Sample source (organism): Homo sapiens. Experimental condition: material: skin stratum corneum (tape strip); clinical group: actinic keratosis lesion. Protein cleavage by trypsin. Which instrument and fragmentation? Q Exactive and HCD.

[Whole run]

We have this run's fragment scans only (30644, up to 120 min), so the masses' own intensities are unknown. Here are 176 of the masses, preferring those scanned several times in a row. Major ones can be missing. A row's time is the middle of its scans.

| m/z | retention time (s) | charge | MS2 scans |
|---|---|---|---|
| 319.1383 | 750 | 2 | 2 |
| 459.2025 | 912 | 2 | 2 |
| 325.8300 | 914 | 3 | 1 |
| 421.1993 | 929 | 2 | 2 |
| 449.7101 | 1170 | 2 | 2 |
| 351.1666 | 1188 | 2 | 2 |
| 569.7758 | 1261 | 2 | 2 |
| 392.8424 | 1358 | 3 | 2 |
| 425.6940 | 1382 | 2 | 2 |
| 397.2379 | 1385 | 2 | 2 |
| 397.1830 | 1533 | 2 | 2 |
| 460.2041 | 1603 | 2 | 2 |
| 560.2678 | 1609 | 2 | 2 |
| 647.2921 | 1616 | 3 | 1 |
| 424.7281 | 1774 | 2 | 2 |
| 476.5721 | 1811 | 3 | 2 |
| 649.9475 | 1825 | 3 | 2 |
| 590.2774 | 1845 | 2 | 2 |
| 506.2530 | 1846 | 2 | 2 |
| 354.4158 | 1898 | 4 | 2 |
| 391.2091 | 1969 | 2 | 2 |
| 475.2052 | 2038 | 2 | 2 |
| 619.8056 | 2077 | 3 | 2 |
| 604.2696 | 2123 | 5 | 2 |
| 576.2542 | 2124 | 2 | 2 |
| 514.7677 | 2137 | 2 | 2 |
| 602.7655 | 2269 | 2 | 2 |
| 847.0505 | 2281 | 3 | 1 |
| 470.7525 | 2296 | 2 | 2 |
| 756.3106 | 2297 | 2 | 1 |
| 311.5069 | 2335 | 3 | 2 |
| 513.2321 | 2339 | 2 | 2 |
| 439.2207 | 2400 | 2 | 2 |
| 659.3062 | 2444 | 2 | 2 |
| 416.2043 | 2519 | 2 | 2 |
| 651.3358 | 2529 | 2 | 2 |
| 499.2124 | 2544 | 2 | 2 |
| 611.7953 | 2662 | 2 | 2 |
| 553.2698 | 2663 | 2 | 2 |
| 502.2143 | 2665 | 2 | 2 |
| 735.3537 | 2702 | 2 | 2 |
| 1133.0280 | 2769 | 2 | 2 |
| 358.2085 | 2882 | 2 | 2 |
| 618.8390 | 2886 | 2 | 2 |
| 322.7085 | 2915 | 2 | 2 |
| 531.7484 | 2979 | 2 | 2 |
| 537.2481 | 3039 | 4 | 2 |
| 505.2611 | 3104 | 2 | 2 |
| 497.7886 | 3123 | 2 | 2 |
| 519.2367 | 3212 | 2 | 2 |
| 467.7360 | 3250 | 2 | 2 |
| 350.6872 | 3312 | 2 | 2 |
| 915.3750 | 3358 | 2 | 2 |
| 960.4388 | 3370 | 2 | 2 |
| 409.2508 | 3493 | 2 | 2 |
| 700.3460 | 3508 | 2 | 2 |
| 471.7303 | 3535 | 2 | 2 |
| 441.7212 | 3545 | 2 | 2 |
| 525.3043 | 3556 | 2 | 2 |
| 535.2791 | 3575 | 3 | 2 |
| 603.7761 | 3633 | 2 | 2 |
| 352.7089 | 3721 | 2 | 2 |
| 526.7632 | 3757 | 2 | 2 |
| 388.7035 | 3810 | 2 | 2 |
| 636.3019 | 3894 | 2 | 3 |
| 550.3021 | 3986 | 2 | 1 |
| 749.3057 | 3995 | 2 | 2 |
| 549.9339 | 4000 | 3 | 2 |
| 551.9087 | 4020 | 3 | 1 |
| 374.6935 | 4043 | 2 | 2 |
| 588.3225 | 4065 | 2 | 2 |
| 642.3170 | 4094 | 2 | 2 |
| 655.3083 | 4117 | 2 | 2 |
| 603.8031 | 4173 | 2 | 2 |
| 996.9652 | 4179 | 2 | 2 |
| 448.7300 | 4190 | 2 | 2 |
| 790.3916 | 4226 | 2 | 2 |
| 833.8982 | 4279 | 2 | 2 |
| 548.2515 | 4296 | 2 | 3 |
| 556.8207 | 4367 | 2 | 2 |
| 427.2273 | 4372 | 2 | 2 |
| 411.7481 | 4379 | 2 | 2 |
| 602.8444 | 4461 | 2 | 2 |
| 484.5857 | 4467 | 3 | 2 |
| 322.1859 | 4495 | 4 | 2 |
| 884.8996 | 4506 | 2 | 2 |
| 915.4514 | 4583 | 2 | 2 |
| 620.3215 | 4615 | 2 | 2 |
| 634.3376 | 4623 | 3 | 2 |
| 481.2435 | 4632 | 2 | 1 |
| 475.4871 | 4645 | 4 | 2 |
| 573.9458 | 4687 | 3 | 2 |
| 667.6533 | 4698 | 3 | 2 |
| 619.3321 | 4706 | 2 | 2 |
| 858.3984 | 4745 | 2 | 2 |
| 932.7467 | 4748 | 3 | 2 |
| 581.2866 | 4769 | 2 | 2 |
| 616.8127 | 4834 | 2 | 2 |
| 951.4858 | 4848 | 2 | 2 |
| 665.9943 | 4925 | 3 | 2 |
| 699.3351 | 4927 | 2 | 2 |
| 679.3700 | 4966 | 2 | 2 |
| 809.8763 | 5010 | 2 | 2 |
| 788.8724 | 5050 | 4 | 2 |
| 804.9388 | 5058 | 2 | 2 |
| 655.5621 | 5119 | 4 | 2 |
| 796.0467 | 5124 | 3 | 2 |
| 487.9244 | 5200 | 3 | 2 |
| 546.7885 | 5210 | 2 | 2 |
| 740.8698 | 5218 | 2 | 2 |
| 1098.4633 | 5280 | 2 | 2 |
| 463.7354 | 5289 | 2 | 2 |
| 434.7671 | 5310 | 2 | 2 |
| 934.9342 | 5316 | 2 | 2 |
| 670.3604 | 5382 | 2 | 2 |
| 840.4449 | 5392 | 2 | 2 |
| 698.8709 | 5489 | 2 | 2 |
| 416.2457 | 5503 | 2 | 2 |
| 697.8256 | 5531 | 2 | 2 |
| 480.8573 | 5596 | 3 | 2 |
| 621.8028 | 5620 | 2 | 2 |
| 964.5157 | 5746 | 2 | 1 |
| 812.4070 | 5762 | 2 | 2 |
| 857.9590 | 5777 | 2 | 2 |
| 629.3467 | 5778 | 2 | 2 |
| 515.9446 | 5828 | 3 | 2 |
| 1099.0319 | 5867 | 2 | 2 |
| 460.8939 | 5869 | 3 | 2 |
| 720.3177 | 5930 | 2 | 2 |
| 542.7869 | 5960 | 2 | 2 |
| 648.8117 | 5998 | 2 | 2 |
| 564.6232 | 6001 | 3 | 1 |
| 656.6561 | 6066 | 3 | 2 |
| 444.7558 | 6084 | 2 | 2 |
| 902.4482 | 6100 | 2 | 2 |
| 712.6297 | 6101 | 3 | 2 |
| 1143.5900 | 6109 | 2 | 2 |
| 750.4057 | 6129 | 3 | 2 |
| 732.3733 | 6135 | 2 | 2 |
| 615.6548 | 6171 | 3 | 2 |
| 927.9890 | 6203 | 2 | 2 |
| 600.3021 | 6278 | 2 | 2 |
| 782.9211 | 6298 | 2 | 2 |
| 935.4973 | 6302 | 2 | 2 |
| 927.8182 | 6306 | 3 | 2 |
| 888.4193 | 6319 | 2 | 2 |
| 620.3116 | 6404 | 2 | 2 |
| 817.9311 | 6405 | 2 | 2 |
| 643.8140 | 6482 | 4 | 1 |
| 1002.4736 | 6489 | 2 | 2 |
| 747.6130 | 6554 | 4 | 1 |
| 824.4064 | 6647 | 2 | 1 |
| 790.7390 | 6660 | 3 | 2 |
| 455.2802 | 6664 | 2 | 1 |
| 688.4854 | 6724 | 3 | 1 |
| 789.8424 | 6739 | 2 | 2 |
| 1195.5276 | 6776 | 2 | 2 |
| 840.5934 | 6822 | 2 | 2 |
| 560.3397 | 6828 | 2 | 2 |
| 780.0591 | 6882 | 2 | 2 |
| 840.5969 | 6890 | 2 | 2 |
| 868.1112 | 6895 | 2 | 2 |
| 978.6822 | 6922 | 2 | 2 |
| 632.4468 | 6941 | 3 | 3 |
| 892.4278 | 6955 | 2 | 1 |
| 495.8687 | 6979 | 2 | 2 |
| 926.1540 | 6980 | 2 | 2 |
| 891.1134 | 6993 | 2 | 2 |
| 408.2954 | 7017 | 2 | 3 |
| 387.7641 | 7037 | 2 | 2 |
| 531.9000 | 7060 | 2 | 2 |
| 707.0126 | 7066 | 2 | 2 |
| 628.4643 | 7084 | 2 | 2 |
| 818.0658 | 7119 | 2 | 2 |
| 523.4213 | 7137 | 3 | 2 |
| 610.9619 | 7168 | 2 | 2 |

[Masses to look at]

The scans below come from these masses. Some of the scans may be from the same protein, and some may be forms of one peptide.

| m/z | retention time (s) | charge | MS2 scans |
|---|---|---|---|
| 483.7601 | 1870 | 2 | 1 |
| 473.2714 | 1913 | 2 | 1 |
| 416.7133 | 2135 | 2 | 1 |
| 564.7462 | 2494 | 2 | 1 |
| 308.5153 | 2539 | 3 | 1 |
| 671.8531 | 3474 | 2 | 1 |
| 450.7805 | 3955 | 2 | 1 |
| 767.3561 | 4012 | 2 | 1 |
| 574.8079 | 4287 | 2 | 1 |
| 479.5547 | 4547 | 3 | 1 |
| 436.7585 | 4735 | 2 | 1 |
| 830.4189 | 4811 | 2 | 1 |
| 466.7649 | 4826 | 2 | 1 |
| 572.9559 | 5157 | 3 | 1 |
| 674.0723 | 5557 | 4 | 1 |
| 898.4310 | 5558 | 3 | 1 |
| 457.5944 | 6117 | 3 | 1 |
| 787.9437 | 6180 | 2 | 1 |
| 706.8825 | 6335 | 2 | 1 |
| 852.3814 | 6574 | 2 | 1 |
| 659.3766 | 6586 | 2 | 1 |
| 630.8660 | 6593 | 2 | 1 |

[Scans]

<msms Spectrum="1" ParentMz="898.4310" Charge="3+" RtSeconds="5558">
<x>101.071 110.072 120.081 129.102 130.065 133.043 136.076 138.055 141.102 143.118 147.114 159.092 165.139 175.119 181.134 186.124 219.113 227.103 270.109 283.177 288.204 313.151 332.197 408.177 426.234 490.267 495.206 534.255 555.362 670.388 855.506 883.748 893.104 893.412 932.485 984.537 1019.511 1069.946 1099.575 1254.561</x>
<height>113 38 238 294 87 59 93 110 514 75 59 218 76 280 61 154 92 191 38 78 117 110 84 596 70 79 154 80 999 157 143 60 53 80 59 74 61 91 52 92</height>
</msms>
Fragment ions:
175.119	y1+ +R
288.204	y2+ +I
555.362	y5+ +PAV
670.388	y6+ +D
855.506	y8+ +GK
1099.575	y10+ +DE
186.124	b1+ +(+57.02)-K
283.177	b2+ +P
932.485	b8+
1019.511	b9+ +S
313.151	internal PSQ
426.234	internal PSQL
101.071	immonium Q
120.081	immonium F
133.043	immonium C(cam)
159.092	immonium W
Putative IDs:
  (+57.02)-KPSQLSSFSWDNC(+57.02)DEGKDPAVIR (more likely than not, 80%)
  K(+57.02)PSQLSSFSWDNC(+57.02)DEGKDPAVIR (less likely, 5%)
  none of these (less likely, 15%)

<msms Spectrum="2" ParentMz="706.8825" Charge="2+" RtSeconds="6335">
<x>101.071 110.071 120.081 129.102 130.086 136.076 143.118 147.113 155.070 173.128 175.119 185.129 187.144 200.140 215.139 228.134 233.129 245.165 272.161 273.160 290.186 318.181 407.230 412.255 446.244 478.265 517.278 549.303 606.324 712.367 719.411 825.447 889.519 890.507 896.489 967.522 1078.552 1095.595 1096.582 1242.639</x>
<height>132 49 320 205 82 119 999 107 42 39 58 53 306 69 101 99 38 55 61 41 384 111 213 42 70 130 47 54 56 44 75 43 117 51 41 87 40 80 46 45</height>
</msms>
Fragment ions:
147.113	y1+ +K
407.230	y3+ +PY
478.265	y4+ +A
549.303	y5+ +A
712.367	y6+ +Y
825.447	y7+ +L
896.489	y8+ +A
967.522	y9+ +A
1095.595	y10+ +Q
1242.639	y11+ +F
318.181	b2+ +(+57.02)-IF
446.244	b3+ +Q
517.278	b4+ +A
129.102	y1-H2O+
130.086	y1-NH3+
1078.552	y10-NH3+
143.118	a1+
290.186	a2+
185.129	internal AL
101.071	immonium Q
120.081	immonium F
136.076	immonium Y
Putative IDs:
  (+57.02)-IFQAALYAAPYK (highly likely, 85%)
  none of these (less likely, 15%)

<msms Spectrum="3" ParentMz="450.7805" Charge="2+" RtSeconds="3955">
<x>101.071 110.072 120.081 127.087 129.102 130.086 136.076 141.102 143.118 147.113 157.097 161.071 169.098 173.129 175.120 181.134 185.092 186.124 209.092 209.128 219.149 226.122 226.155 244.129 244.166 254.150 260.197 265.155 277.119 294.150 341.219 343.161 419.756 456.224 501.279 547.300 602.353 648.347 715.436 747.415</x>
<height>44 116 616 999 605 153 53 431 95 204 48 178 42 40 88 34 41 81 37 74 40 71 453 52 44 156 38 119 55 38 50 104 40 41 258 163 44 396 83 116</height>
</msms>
Fragment ions:
147.113	y1+ +K
260.197	y2+ +I
602.353	y5+ +NDL
715.436	y6+ +L
186.124	b1+ +(+57.02)-K
129.102	y1-H2O+
130.086	y1-NH3+
Putative IDs:
  (+57.02)-KLNDLIK (less likely, 20%)
  (+57.02)-KLNDLLK (less likely, 20%)
  none of these (about even, 60%)

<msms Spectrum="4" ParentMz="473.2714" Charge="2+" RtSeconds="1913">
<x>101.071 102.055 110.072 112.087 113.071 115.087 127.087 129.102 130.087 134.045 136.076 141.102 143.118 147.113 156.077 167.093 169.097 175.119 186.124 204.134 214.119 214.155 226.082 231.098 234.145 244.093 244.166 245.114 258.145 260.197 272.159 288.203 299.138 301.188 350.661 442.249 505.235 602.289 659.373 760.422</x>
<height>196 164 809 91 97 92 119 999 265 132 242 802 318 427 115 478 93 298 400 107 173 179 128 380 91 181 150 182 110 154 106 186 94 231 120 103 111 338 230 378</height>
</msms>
Fragment ions:
147.113	y1+ +K
244.166	y2+ +P
301.188	y3+ +G
659.373	y7+
760.422	y8+ +T
186.124	b1+ +(+57.02)-K
129.102	y1-H2O+
130.087	y1-NH3+
214.119	b4-H2O++
258.145	internal TVG
272.159	internal ATV
Putative IDs:
  (+57.02)-KTSATVGPK (highly likely, 85%)
  none of these (less likely, 15%)

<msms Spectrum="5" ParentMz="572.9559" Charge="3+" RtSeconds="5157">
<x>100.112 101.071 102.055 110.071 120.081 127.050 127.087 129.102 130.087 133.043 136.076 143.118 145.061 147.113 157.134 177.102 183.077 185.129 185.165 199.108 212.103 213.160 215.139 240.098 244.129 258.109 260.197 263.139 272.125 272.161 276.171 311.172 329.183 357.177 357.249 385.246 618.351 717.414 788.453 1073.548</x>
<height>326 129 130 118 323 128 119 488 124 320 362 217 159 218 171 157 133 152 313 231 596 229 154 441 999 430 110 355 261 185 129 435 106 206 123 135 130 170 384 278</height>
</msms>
Fragment ions:
147.113	y1+ +K
1073.548	y10+
272.125	b2+ +(+57.02)-DV
129.102	y1-H2O+
130.087	y1-NH3+
145.061	a1+
244.129	a2+
272.161	internal ASL
102.055	immonium E
133.043	immonium C(cam)
Putative IDs:
  (+57.02)-DVVIC(+57.02)PDASLEDAKK (less likely, 25%)
  D(+57.02)VVIC(+57.02)PDASLEDAKK (less likely, 10%)
  FTC(+57.02)TVTHTDLPSPLK (less likely, 5%)
  none of these (about even, 60%)

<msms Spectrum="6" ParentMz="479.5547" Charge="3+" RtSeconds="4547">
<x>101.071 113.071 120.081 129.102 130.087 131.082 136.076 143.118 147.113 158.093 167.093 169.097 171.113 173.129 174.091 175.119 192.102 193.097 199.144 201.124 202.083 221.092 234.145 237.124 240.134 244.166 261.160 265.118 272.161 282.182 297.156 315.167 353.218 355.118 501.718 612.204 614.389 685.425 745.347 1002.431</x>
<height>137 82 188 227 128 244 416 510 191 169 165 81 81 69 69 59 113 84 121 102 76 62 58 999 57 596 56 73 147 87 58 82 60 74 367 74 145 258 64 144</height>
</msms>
Fragment ions:
147.113	y1+ +K
745.347	y5+
1002.431	y7+ +PC(+57.02)
501.718	y7++
265.118	b2+ +TY
129.102	y1-H2O+
130.087	y1-NH3+
237.124	a2+
612.204	internal PC(+57.02)H(+57.02)C(+57.02)
120.081	immonium F
136.076	immonium Y
Putative IDs:
  TYGLPC(+57.02)H(+57.02)C(+57.02)PFK (about even, 40%)
  none of these (about even, 60%)

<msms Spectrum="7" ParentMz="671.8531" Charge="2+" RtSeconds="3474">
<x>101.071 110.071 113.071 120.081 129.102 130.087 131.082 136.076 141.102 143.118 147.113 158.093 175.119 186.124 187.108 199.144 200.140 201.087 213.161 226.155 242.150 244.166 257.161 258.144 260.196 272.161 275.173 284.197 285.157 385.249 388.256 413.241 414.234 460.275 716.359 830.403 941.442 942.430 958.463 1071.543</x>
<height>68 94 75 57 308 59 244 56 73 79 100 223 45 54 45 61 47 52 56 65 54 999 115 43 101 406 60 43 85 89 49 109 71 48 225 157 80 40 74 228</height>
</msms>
Fragment ions:
147.113	y1+ +K
275.173	y2+ +Q
716.359	y6+
830.403	y7+ +N
958.463	y8+ +Q
1071.543	y9+ +I
272.161	b2+ +(+57.02)-TI
385.249	b3+ +I
129.102	y1-H2O+
130.087	y1-NH3+
257.161	y2-H2O+
258.144	y2-NH3+
941.442	y8-NH3+
131.082	a1+
244.166	a2+
242.150	internal IQ
101.071	immonium Q
Putative IDs:
  (+57.02)-TIIQNPTDQQK (about even, 60%)
  none of these (about even, 40%)

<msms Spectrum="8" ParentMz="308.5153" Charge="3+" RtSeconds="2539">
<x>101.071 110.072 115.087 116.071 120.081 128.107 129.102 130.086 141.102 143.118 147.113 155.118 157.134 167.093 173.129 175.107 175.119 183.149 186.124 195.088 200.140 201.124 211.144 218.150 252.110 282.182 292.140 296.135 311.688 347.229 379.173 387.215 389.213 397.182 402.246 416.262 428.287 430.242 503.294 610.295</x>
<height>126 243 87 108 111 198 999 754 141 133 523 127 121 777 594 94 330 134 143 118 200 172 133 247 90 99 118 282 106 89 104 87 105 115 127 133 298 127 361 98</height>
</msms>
Fragment ions:
147.113	y1+ +K
218.150	y2+ +A
428.287	y4+ +PL
311.688	y5++ +H(+57.02)
201.124	b2+ +VT
389.213	b7++
129.102	y1-H2O+
130.086	y1-NH3+
200.140	y2-H2O+
173.129	a2+
282.182	internal PLA
379.173	internal TTH(+57.02)-H2O
397.182	internal TTH(+57.02)
110.072	immonium H
Putative IDs:
  VTTH(+57.02)PLAK (more likely than not, 70%)
  (+57.02)-VTTHPLAK (less likely, 20%)

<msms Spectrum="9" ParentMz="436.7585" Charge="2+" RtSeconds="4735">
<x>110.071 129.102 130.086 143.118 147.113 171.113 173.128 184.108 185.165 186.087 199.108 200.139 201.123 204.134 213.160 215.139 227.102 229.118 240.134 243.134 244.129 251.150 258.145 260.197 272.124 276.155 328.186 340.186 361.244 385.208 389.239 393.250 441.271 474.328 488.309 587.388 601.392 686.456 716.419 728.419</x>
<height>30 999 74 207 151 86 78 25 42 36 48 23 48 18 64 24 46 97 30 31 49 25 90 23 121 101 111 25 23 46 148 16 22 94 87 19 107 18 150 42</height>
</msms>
Fragment ions:
147.113	y1+ +K
276.155	y2+ +E
389.239	y3+ +L
488.309	y4+ +V
601.392	y5+ +L
716.419	y6+ +D
272.124	b2+ +(+57.02)-VD
385.208	b3+ +L
130.086	y1-NH3+
258.145	y2-H2O+
129.102	a1+
244.129	a2+
185.165	internal LV-CO
201.123	internal DL-CO
213.160	internal LV
215.139	internal LE-CO
229.118	internal DL
243.134	internal LE
328.186	internal DLV
441.271	internal DLVL
Putative IDs:
  (+57.02)-VDLVLEK (highly likely, 85%)
  none of these (less likely, 15%)

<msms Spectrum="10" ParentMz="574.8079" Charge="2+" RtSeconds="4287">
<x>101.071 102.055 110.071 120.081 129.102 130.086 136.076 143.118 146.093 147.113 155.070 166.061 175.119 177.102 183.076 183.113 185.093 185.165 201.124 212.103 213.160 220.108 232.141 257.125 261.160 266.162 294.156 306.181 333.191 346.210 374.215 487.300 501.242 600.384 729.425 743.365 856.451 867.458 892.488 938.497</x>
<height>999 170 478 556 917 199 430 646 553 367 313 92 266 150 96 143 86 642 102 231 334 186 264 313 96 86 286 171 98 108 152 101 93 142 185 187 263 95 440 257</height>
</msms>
Fragment ions:
175.119	y1+ +R
374.215	y3+ +AQ
487.300	y4+ +I
600.384	y5+ +L
729.425	y6+ +E
892.488	y7+ +Y
257.125	b2+ +(+57.02)-AQ
101.071	a1+
102.055	immonium E
136.076	immonium Y
Putative IDs:
  (+57.02)-AQYELIAQR (more likely than not, 70%)
  none of these (less likely, 30%)

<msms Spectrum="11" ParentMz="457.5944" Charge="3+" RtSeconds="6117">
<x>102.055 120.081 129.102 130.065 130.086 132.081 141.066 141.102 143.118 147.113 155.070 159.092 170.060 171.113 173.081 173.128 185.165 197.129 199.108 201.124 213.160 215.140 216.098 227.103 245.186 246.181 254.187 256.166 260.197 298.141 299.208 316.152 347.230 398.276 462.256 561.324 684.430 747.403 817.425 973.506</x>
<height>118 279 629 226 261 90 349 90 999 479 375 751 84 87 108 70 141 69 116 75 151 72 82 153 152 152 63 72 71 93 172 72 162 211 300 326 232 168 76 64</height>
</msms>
Fragment ions:
147.113	y1+ +K
246.181	y2+ +V
347.230	y3+ +T
462.256	y4+ +D
561.324	y5+ +V
747.403	y6+ +W
973.506	y8+ +PE
171.113	b1+ +(+57.02)-L
299.208	b2+ +K
398.276	b3+ +V
129.102	y1-H2O+
130.086	y1-NH3+
141.102	b2-H2O++
143.118	a1+
173.128	internal TV-CO
197.129	internal VP
199.108	internal PE-CO
201.124	internal TV
227.103	internal PE
298.141	internal VDT-H2O
316.152	internal VDT
102.055	immonium E
159.092	immonium W
Putative IDs:
  (+57.02)-LKVPEWVDTVK (highly likely, 90%)

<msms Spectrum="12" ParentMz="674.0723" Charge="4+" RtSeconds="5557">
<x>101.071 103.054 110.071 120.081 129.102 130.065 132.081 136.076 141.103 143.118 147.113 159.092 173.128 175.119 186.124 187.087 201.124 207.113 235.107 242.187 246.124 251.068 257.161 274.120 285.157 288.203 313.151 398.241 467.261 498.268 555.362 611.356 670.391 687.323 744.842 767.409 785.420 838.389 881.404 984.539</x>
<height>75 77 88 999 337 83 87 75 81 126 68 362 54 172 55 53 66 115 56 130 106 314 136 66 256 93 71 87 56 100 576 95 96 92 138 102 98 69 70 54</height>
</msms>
Fragment ions:
175.119	y1+ +R
288.203	y2+ +I
555.362	y5+ +PAV
670.391	y6+ +D
984.539	y9+ +EGK
687.323	y12++ +NC(+57.02)D
744.842	y13++ +D
881.404	y15++ +SW
186.124	b1+ +(+57.02)-K
498.268	b4+ +PSQ
611.356	b5+ +L
785.420	b7+ +SS
767.409	b7-H2O+
173.128	internal LS-CO
201.124	internal LS
207.113	internal SF-CO
235.107	internal SF
246.124	internal SW-CO
274.120	internal SW
313.151	internal PSQ
101.071	immonium Q
120.081	immonium F
159.092	immonium W
Putative IDs:
  (+57.02)-KPSQLSSFSWDNC(+57.02)DEGKDPAVIR (more likely than not, 75%)
  none of these (less likely, 25%)

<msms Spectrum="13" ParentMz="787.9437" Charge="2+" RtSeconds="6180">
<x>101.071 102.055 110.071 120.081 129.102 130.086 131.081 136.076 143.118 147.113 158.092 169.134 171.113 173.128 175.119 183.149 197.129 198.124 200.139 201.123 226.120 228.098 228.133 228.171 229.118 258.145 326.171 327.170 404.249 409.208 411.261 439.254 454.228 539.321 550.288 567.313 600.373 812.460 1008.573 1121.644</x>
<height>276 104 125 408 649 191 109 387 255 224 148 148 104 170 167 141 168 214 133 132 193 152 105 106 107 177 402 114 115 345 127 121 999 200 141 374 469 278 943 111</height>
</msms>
Fragment ions:
147.113	y1+ +K
404.249	y3+ +KE
600.373	y5+ +PV
812.460	y7+ +PD
1008.573	y9+ +PV
1121.644	y10+ +I
226.120	b2+ +(+57.02)-AP
454.228	b4+ +LD
567.313	b5+ +I
129.102	y1-H2O+
130.086	y1-NH3+
258.145	y2-H2O+
101.071	a1+
198.124	a2+
539.321	a5+
169.134	internal PV-CO
197.129	internal PV
201.123	internal LD-CO
228.171	internal VK
229.118	internal LD
326.171	internal PLD
409.208	internal PVPD
439.254	internal PLDI
102.055	immonium E
Putative IDs:
  (+57.02)-APLDIPVPDPVKEK (more likely than not, 70%)
  none of these (less likely, 30%)

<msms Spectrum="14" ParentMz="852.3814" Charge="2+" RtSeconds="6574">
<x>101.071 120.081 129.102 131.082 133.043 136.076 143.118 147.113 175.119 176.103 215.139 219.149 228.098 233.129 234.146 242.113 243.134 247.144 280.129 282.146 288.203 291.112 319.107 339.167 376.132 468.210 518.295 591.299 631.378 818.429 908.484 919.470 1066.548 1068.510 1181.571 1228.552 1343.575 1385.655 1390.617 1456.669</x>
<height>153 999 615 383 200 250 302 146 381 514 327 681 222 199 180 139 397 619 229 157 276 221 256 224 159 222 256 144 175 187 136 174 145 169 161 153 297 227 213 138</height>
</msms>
Fragment ions:
147.113	y1+ +K
234.146	y2+ +S
591.299	y5+ +EDI
818.429	y8+ +GAV
919.470	y9+ +T
1066.548	y10+ +F
1181.571	y11+ +D
1385.655	y13+ +GF
319.107	b2+ +(+57.02)-TC(+57.02)
376.132	b3+ +G
129.102	y1-H2O+
131.082	a1+
291.112	a2+
120.081	immonium F
133.043	immonium C(cam)
Putative IDs:
  (+57.02)-TC(+57.02)GFDFTGAVEDISK (more likely than not, 80%)
  none of these (less likely, 20%)

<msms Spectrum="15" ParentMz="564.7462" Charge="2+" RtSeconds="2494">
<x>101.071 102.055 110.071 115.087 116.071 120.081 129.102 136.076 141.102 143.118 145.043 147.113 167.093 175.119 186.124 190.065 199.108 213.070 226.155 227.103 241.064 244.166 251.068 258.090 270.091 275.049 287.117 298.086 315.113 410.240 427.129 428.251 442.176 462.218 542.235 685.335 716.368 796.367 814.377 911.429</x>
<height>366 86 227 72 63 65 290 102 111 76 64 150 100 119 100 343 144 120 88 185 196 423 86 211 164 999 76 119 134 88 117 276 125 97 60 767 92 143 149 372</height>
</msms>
Fragment ions:
147.113	y1+ +K
428.251	y4+ +PPS
685.335	y6+ +PC(+57.02)
814.377	y7+ +E
911.429	y8+ +P
315.113	b2+ +(+57.02)-C(+57.02)P
129.102	y1-H2O+
410.240	y4-H2O+
796.367	y7-H2O+
190.065	a1+
287.117	a2+
442.176	internal C(+57.02)PPS
102.055	immonium E
Putative IDs:
  (+57.02)-C(+57.02)PEPC(+57.02)PPSK (more likely than not, 75%)
  (+57.02)-C(+57.02)PEPC(+57.02)PSPK (less likely, 15%)

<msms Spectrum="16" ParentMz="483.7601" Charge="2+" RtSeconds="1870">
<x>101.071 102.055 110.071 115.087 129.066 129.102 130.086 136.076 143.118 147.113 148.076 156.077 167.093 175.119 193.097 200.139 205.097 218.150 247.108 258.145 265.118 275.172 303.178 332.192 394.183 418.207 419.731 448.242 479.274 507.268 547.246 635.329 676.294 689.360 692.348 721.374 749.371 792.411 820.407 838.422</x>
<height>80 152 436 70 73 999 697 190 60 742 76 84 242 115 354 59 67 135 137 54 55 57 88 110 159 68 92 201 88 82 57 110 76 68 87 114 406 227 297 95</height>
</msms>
Fragment ions:
147.113	y1+ +K
218.150	y2+ +A
275.172	y3+ +G
332.192	y4+ +G
419.731	y8++
448.242	y9++ +G
129.066	b2+ +AG
394.183	b4+ +AH(+57.02)
507.268	b5+ +L
635.329	b6+ +Q
692.348	b7+ +G
749.371	b8+ +G
820.407	b9+ +A
129.102	y1-H2O+
130.086	y1-NH3+
200.139	y2-H2O+
258.145	y3-NH3+
101.071	a2+
479.274	a5+
721.374	a8+
792.411	a9+
110.071	immonium H
Putative IDs:
  AGAH(+57.02)LQGGAK (more likely than not, 70%)
  none of these (less likely, 30%)

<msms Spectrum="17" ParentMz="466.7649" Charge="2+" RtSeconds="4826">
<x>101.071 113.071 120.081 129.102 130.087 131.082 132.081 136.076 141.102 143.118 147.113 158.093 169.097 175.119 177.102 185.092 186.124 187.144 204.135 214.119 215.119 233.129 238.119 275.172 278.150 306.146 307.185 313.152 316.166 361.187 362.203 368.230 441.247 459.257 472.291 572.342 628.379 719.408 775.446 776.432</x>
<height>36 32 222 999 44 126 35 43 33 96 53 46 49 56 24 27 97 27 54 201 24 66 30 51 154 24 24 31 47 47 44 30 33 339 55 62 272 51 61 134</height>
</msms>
Fragment ions:
147.113	y1+ +K
204.135	y2+ +G
275.172	y3+ +A
362.203	y4+ +S
459.257	y5+ +P
572.342	y6+ +L
719.408	y7+ +F
776.432	y8+ +G
214.119	b2+ +(+57.02)-VG
361.187	b3+ +F
130.087	y1-NH3+
441.247	y5-H2O+
129.102	a1+
186.124	a2+
185.092	internal PS
313.152	internal PSAG
120.081	immonium F
215.119	b2+ isotope
Putative IDs:
  (+57.02)-VGFLPSAGK (highly likely, 85%)
  none of these (less likely, 15%)

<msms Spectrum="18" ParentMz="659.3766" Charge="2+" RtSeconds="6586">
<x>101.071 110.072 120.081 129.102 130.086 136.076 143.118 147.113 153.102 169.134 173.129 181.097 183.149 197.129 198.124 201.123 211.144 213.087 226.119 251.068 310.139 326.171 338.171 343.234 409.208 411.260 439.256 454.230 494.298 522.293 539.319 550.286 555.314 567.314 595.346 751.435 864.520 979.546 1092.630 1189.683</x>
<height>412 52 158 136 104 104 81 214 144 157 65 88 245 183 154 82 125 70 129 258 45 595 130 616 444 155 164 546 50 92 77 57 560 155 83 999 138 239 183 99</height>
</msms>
Fragment ions:
147.113	y1+ +K
343.234	y3+ +PV
555.314	y5+ +PD
751.435	y7+ +PV
864.520	y8+ +I
979.546	y9+ +D
1092.630	y10+ +L
1189.683	y11+ +P
595.346	y11++
226.119	b2+ +(+57.02)-AP
454.230	b4+ +LD
567.314	b5+ +I
129.102	y1-H2O+
130.086	y1-NH3+
101.071	a1+
198.124	a2+
539.319	a5+
169.134	internal PV-CO
183.149	internal PL-CO
197.129	internal PV
211.144	internal PL
213.087	internal PD
310.139	internal PDP
326.171	internal PLD
409.208	internal PVPD
439.256	internal PLDI
Putative IDs:
  (+57.02)-APLDIPVPDPVK (highly likely, 85%)
  none of these (less likely, 15%)

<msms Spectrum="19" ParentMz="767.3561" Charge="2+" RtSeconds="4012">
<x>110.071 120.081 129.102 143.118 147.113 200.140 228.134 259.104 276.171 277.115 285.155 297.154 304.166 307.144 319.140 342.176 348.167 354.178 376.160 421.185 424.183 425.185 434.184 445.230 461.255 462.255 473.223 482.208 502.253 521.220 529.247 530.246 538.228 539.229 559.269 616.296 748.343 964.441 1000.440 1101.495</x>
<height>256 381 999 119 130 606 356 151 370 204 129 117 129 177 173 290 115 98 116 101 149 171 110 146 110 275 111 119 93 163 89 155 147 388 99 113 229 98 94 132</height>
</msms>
Fragment ions:
147.113	y1+ +K
307.144	y2+ +C(+57.02)
421.185	y3+ +N
964.441	y8+
1101.495	y9+ +H
304.166	b2+ +(+57.02)-VF
1000.440	b8+
129.102	a1+
276.171	a2+
110.071	immonium H
120.081	immonium F
Putative IDs:
  (+57.02)-VFEHDSVELNC(+57.02)K (more likely than not, 65%)
  none of these (less likely, 35%)

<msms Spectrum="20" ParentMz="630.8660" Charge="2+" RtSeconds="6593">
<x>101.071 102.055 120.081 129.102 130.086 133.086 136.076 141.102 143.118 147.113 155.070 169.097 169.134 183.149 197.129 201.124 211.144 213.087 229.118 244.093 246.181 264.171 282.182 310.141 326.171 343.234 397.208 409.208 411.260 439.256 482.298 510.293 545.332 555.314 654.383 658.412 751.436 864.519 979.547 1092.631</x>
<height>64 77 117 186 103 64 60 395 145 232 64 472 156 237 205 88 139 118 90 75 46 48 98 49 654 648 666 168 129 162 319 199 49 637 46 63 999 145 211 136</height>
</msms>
Relative to scan 18, the neutral mass is about 57.02 Da lighter. Shared peaks include that scan's y1+, y3+, y5+, y7+, y8+, y9+ and y10+. Moved by the same mass: that scan's b2+ to 169.097, b4+ to 397.208, b5+ to 510.293.
Fragment ions:
147.113	y1+ +K
246.181	y2+ +V
343.234	y3+ +P
555.314	y5+ +PD
654.383	y6+ +V
751.436	y7+ +P
864.519	y8+ +I
979.547	y9+ +D
1092.631	y10+ +L
169.097	b2+ +AP
282.182	b3+ +L
397.208	b4+ +D
510.293	b5+ +I
129.102	y1-H2O+
130.086	y1-NH3+
264.171	b3-H2O+
141.102	a2+
482.298	a5+
169.134	internal PV-CO
183.149	internal PL-CO
197.129	internal PV
201.124	internal LD-CO
211.144	internal PL
213.087	internal PD
229.118	internal LD
310.141	internal PDP
326.171	internal PLD
409.208	internal PVPD
439.256	internal PLDI
Putative IDs:
  APLDIPVPDPVK (almost certain, 99%)

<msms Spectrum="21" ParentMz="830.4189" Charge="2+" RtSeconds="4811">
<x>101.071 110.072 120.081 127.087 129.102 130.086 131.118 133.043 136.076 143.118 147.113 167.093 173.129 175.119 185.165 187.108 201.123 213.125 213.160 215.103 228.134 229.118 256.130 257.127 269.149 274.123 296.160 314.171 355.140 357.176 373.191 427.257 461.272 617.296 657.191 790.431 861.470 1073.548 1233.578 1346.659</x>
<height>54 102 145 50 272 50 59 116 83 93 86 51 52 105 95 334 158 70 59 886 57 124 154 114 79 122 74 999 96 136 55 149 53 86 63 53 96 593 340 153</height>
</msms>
Fragment ions:
147.113	y1+ +K
461.272	y4+ +DAK
790.431	y7+ +SLE
861.470	y8+ +A
1073.548	y10+ +PD
1233.578	y11+ +C(+57.02)
617.296	y11++
1346.659	y12+ +I
215.103	b2+ +DV
314.171	b3+ +V
427.257	b4+ +I
129.102	y1-H2O+
130.086	y1-NH3+
296.160	b3-H2O+
187.108	a2+
173.129	internal SL-CO
185.165	internal VI-CO
201.123	internal SL
213.160	internal VI
274.123	internal IC(+57.02)
373.191	internal VIC(+57.02)
133.043	immonium C(cam)
Putative IDs:
  DVVIC(+57.02)PDASLEDAKK (almost certain, 99%)

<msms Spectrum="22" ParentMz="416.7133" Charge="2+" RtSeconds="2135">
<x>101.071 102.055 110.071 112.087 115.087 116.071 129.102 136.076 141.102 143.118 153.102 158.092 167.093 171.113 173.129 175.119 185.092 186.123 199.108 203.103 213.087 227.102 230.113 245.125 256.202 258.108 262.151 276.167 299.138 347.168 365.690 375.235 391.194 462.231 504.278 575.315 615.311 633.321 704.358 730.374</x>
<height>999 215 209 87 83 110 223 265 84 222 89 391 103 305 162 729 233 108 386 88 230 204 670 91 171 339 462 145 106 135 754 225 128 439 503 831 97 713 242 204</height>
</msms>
Fragment ions:
175.119	y1+ +R
262.151	y2+ +S
391.194	y3+ +E
462.231	y4+ +A
575.315	y5+ +L
704.358	y6+ +E
258.108	b2+ +(+57.02)-AE
158.092	y1-NH3+
245.125	y2-NH3+
101.071	a1+
230.113	a2+
102.055	immonium E
112.087	immonium R-NH3
Putative IDs:
  (+57.02)-AELAESR (highly likely, 90%)

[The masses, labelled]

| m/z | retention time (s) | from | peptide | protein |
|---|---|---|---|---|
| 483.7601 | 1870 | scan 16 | AGAH(+57.02)LQGGAK (uncertain) | GAPDH, if the peptide is right |
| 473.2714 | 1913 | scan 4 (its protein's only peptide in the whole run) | (+57.02)-KTSATVGPK | H2AX (rests on one peptide) |
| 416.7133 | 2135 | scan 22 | (+57.02)-AELAESR | TPM3 (or a close relative) |
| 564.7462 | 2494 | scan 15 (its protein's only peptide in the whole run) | (+57.02)-C(+57.02)PEPC(+57.02)PPSK (uncertain) | SPRR2F, if the peptide is right (rests on one peptide) |
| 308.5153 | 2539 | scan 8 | VTTH(+57.02)PLAK (site uncertain) | PARK7 |
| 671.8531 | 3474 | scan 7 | (+57.02)-TIIQNPTDQQK (uncertain) | PA2G4, if the peptide is right |
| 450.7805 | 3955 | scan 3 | (+57.02)-KLNDLIK (only a guess) | EHD1 (or a close relative), if the peptide is right |
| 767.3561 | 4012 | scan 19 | (+57.02)-VFEHDSVELNC(+57.02)K (uncertain) | ESD, if the peptide is right |
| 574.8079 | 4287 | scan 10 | (+57.02)-AQYELIAQR (uncertain) | KRT79 (or a close relative), if the peptide is right |
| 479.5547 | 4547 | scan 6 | TYGLPC(+57.02)H(+57.02)C(+57.02)PFK (only a guess) | GM2A, if the peptide is right |
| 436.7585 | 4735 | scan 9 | (+57.02)-VDLVLEK | GM2A |
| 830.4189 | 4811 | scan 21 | DVVIC(+57.02)PDASLEDAKK | PARK7 |
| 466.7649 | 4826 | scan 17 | (+57.02)-VGFLPSAGK | APEH |
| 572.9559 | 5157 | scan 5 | (+57.02)-DVVIC(+57.02)PDASLEDAKK (only a guess) | PARK7, if the peptide is right |
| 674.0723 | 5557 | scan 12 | (+57.02)-KPSQLSSFSWDNC(+57.02)DEGKDPAVIR (uncertain) | GM2A, if the peptide is right |
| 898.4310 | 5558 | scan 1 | (+57.02)-KPSQLSSFSWDNC(+57.02)DEGKDPAVIR (site uncertain) | GM2A |
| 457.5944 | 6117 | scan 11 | (+57.02)-LKVPEWVDTVK | RPS19 |
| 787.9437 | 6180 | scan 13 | (+57.02)-APLDIPVPDPVKEK (uncertain) | PSME1, if the peptide is right |
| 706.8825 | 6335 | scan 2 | (+57.02)-IFQAALYAAPYK | GLTP |
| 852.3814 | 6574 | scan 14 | (+57.02)-TC(+57.02)GFDFTGAVEDISK (uncertain) | GOT2, if the peptide is right |
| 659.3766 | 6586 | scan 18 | (+57.02)-APLDIPVPDPVK | PSME1 |
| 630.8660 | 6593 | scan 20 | APLDIPVPDPVK | PSME1 |

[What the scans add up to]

- Scans 1 and 9: 2 peptides of Ganglioside GM2 activator (GM2A, P17900). These scans cover residues 27-49 and 82-88 of its 193 residues. Scans 6 and 12 may belong here too.
- Scans 8 and 21: 2 peptides of Parkinson disease protein 7 (PARK7, Q99497). These scans cover residues 49-63 and 123-130 of its 189 residues. Scan 5 may belong here too.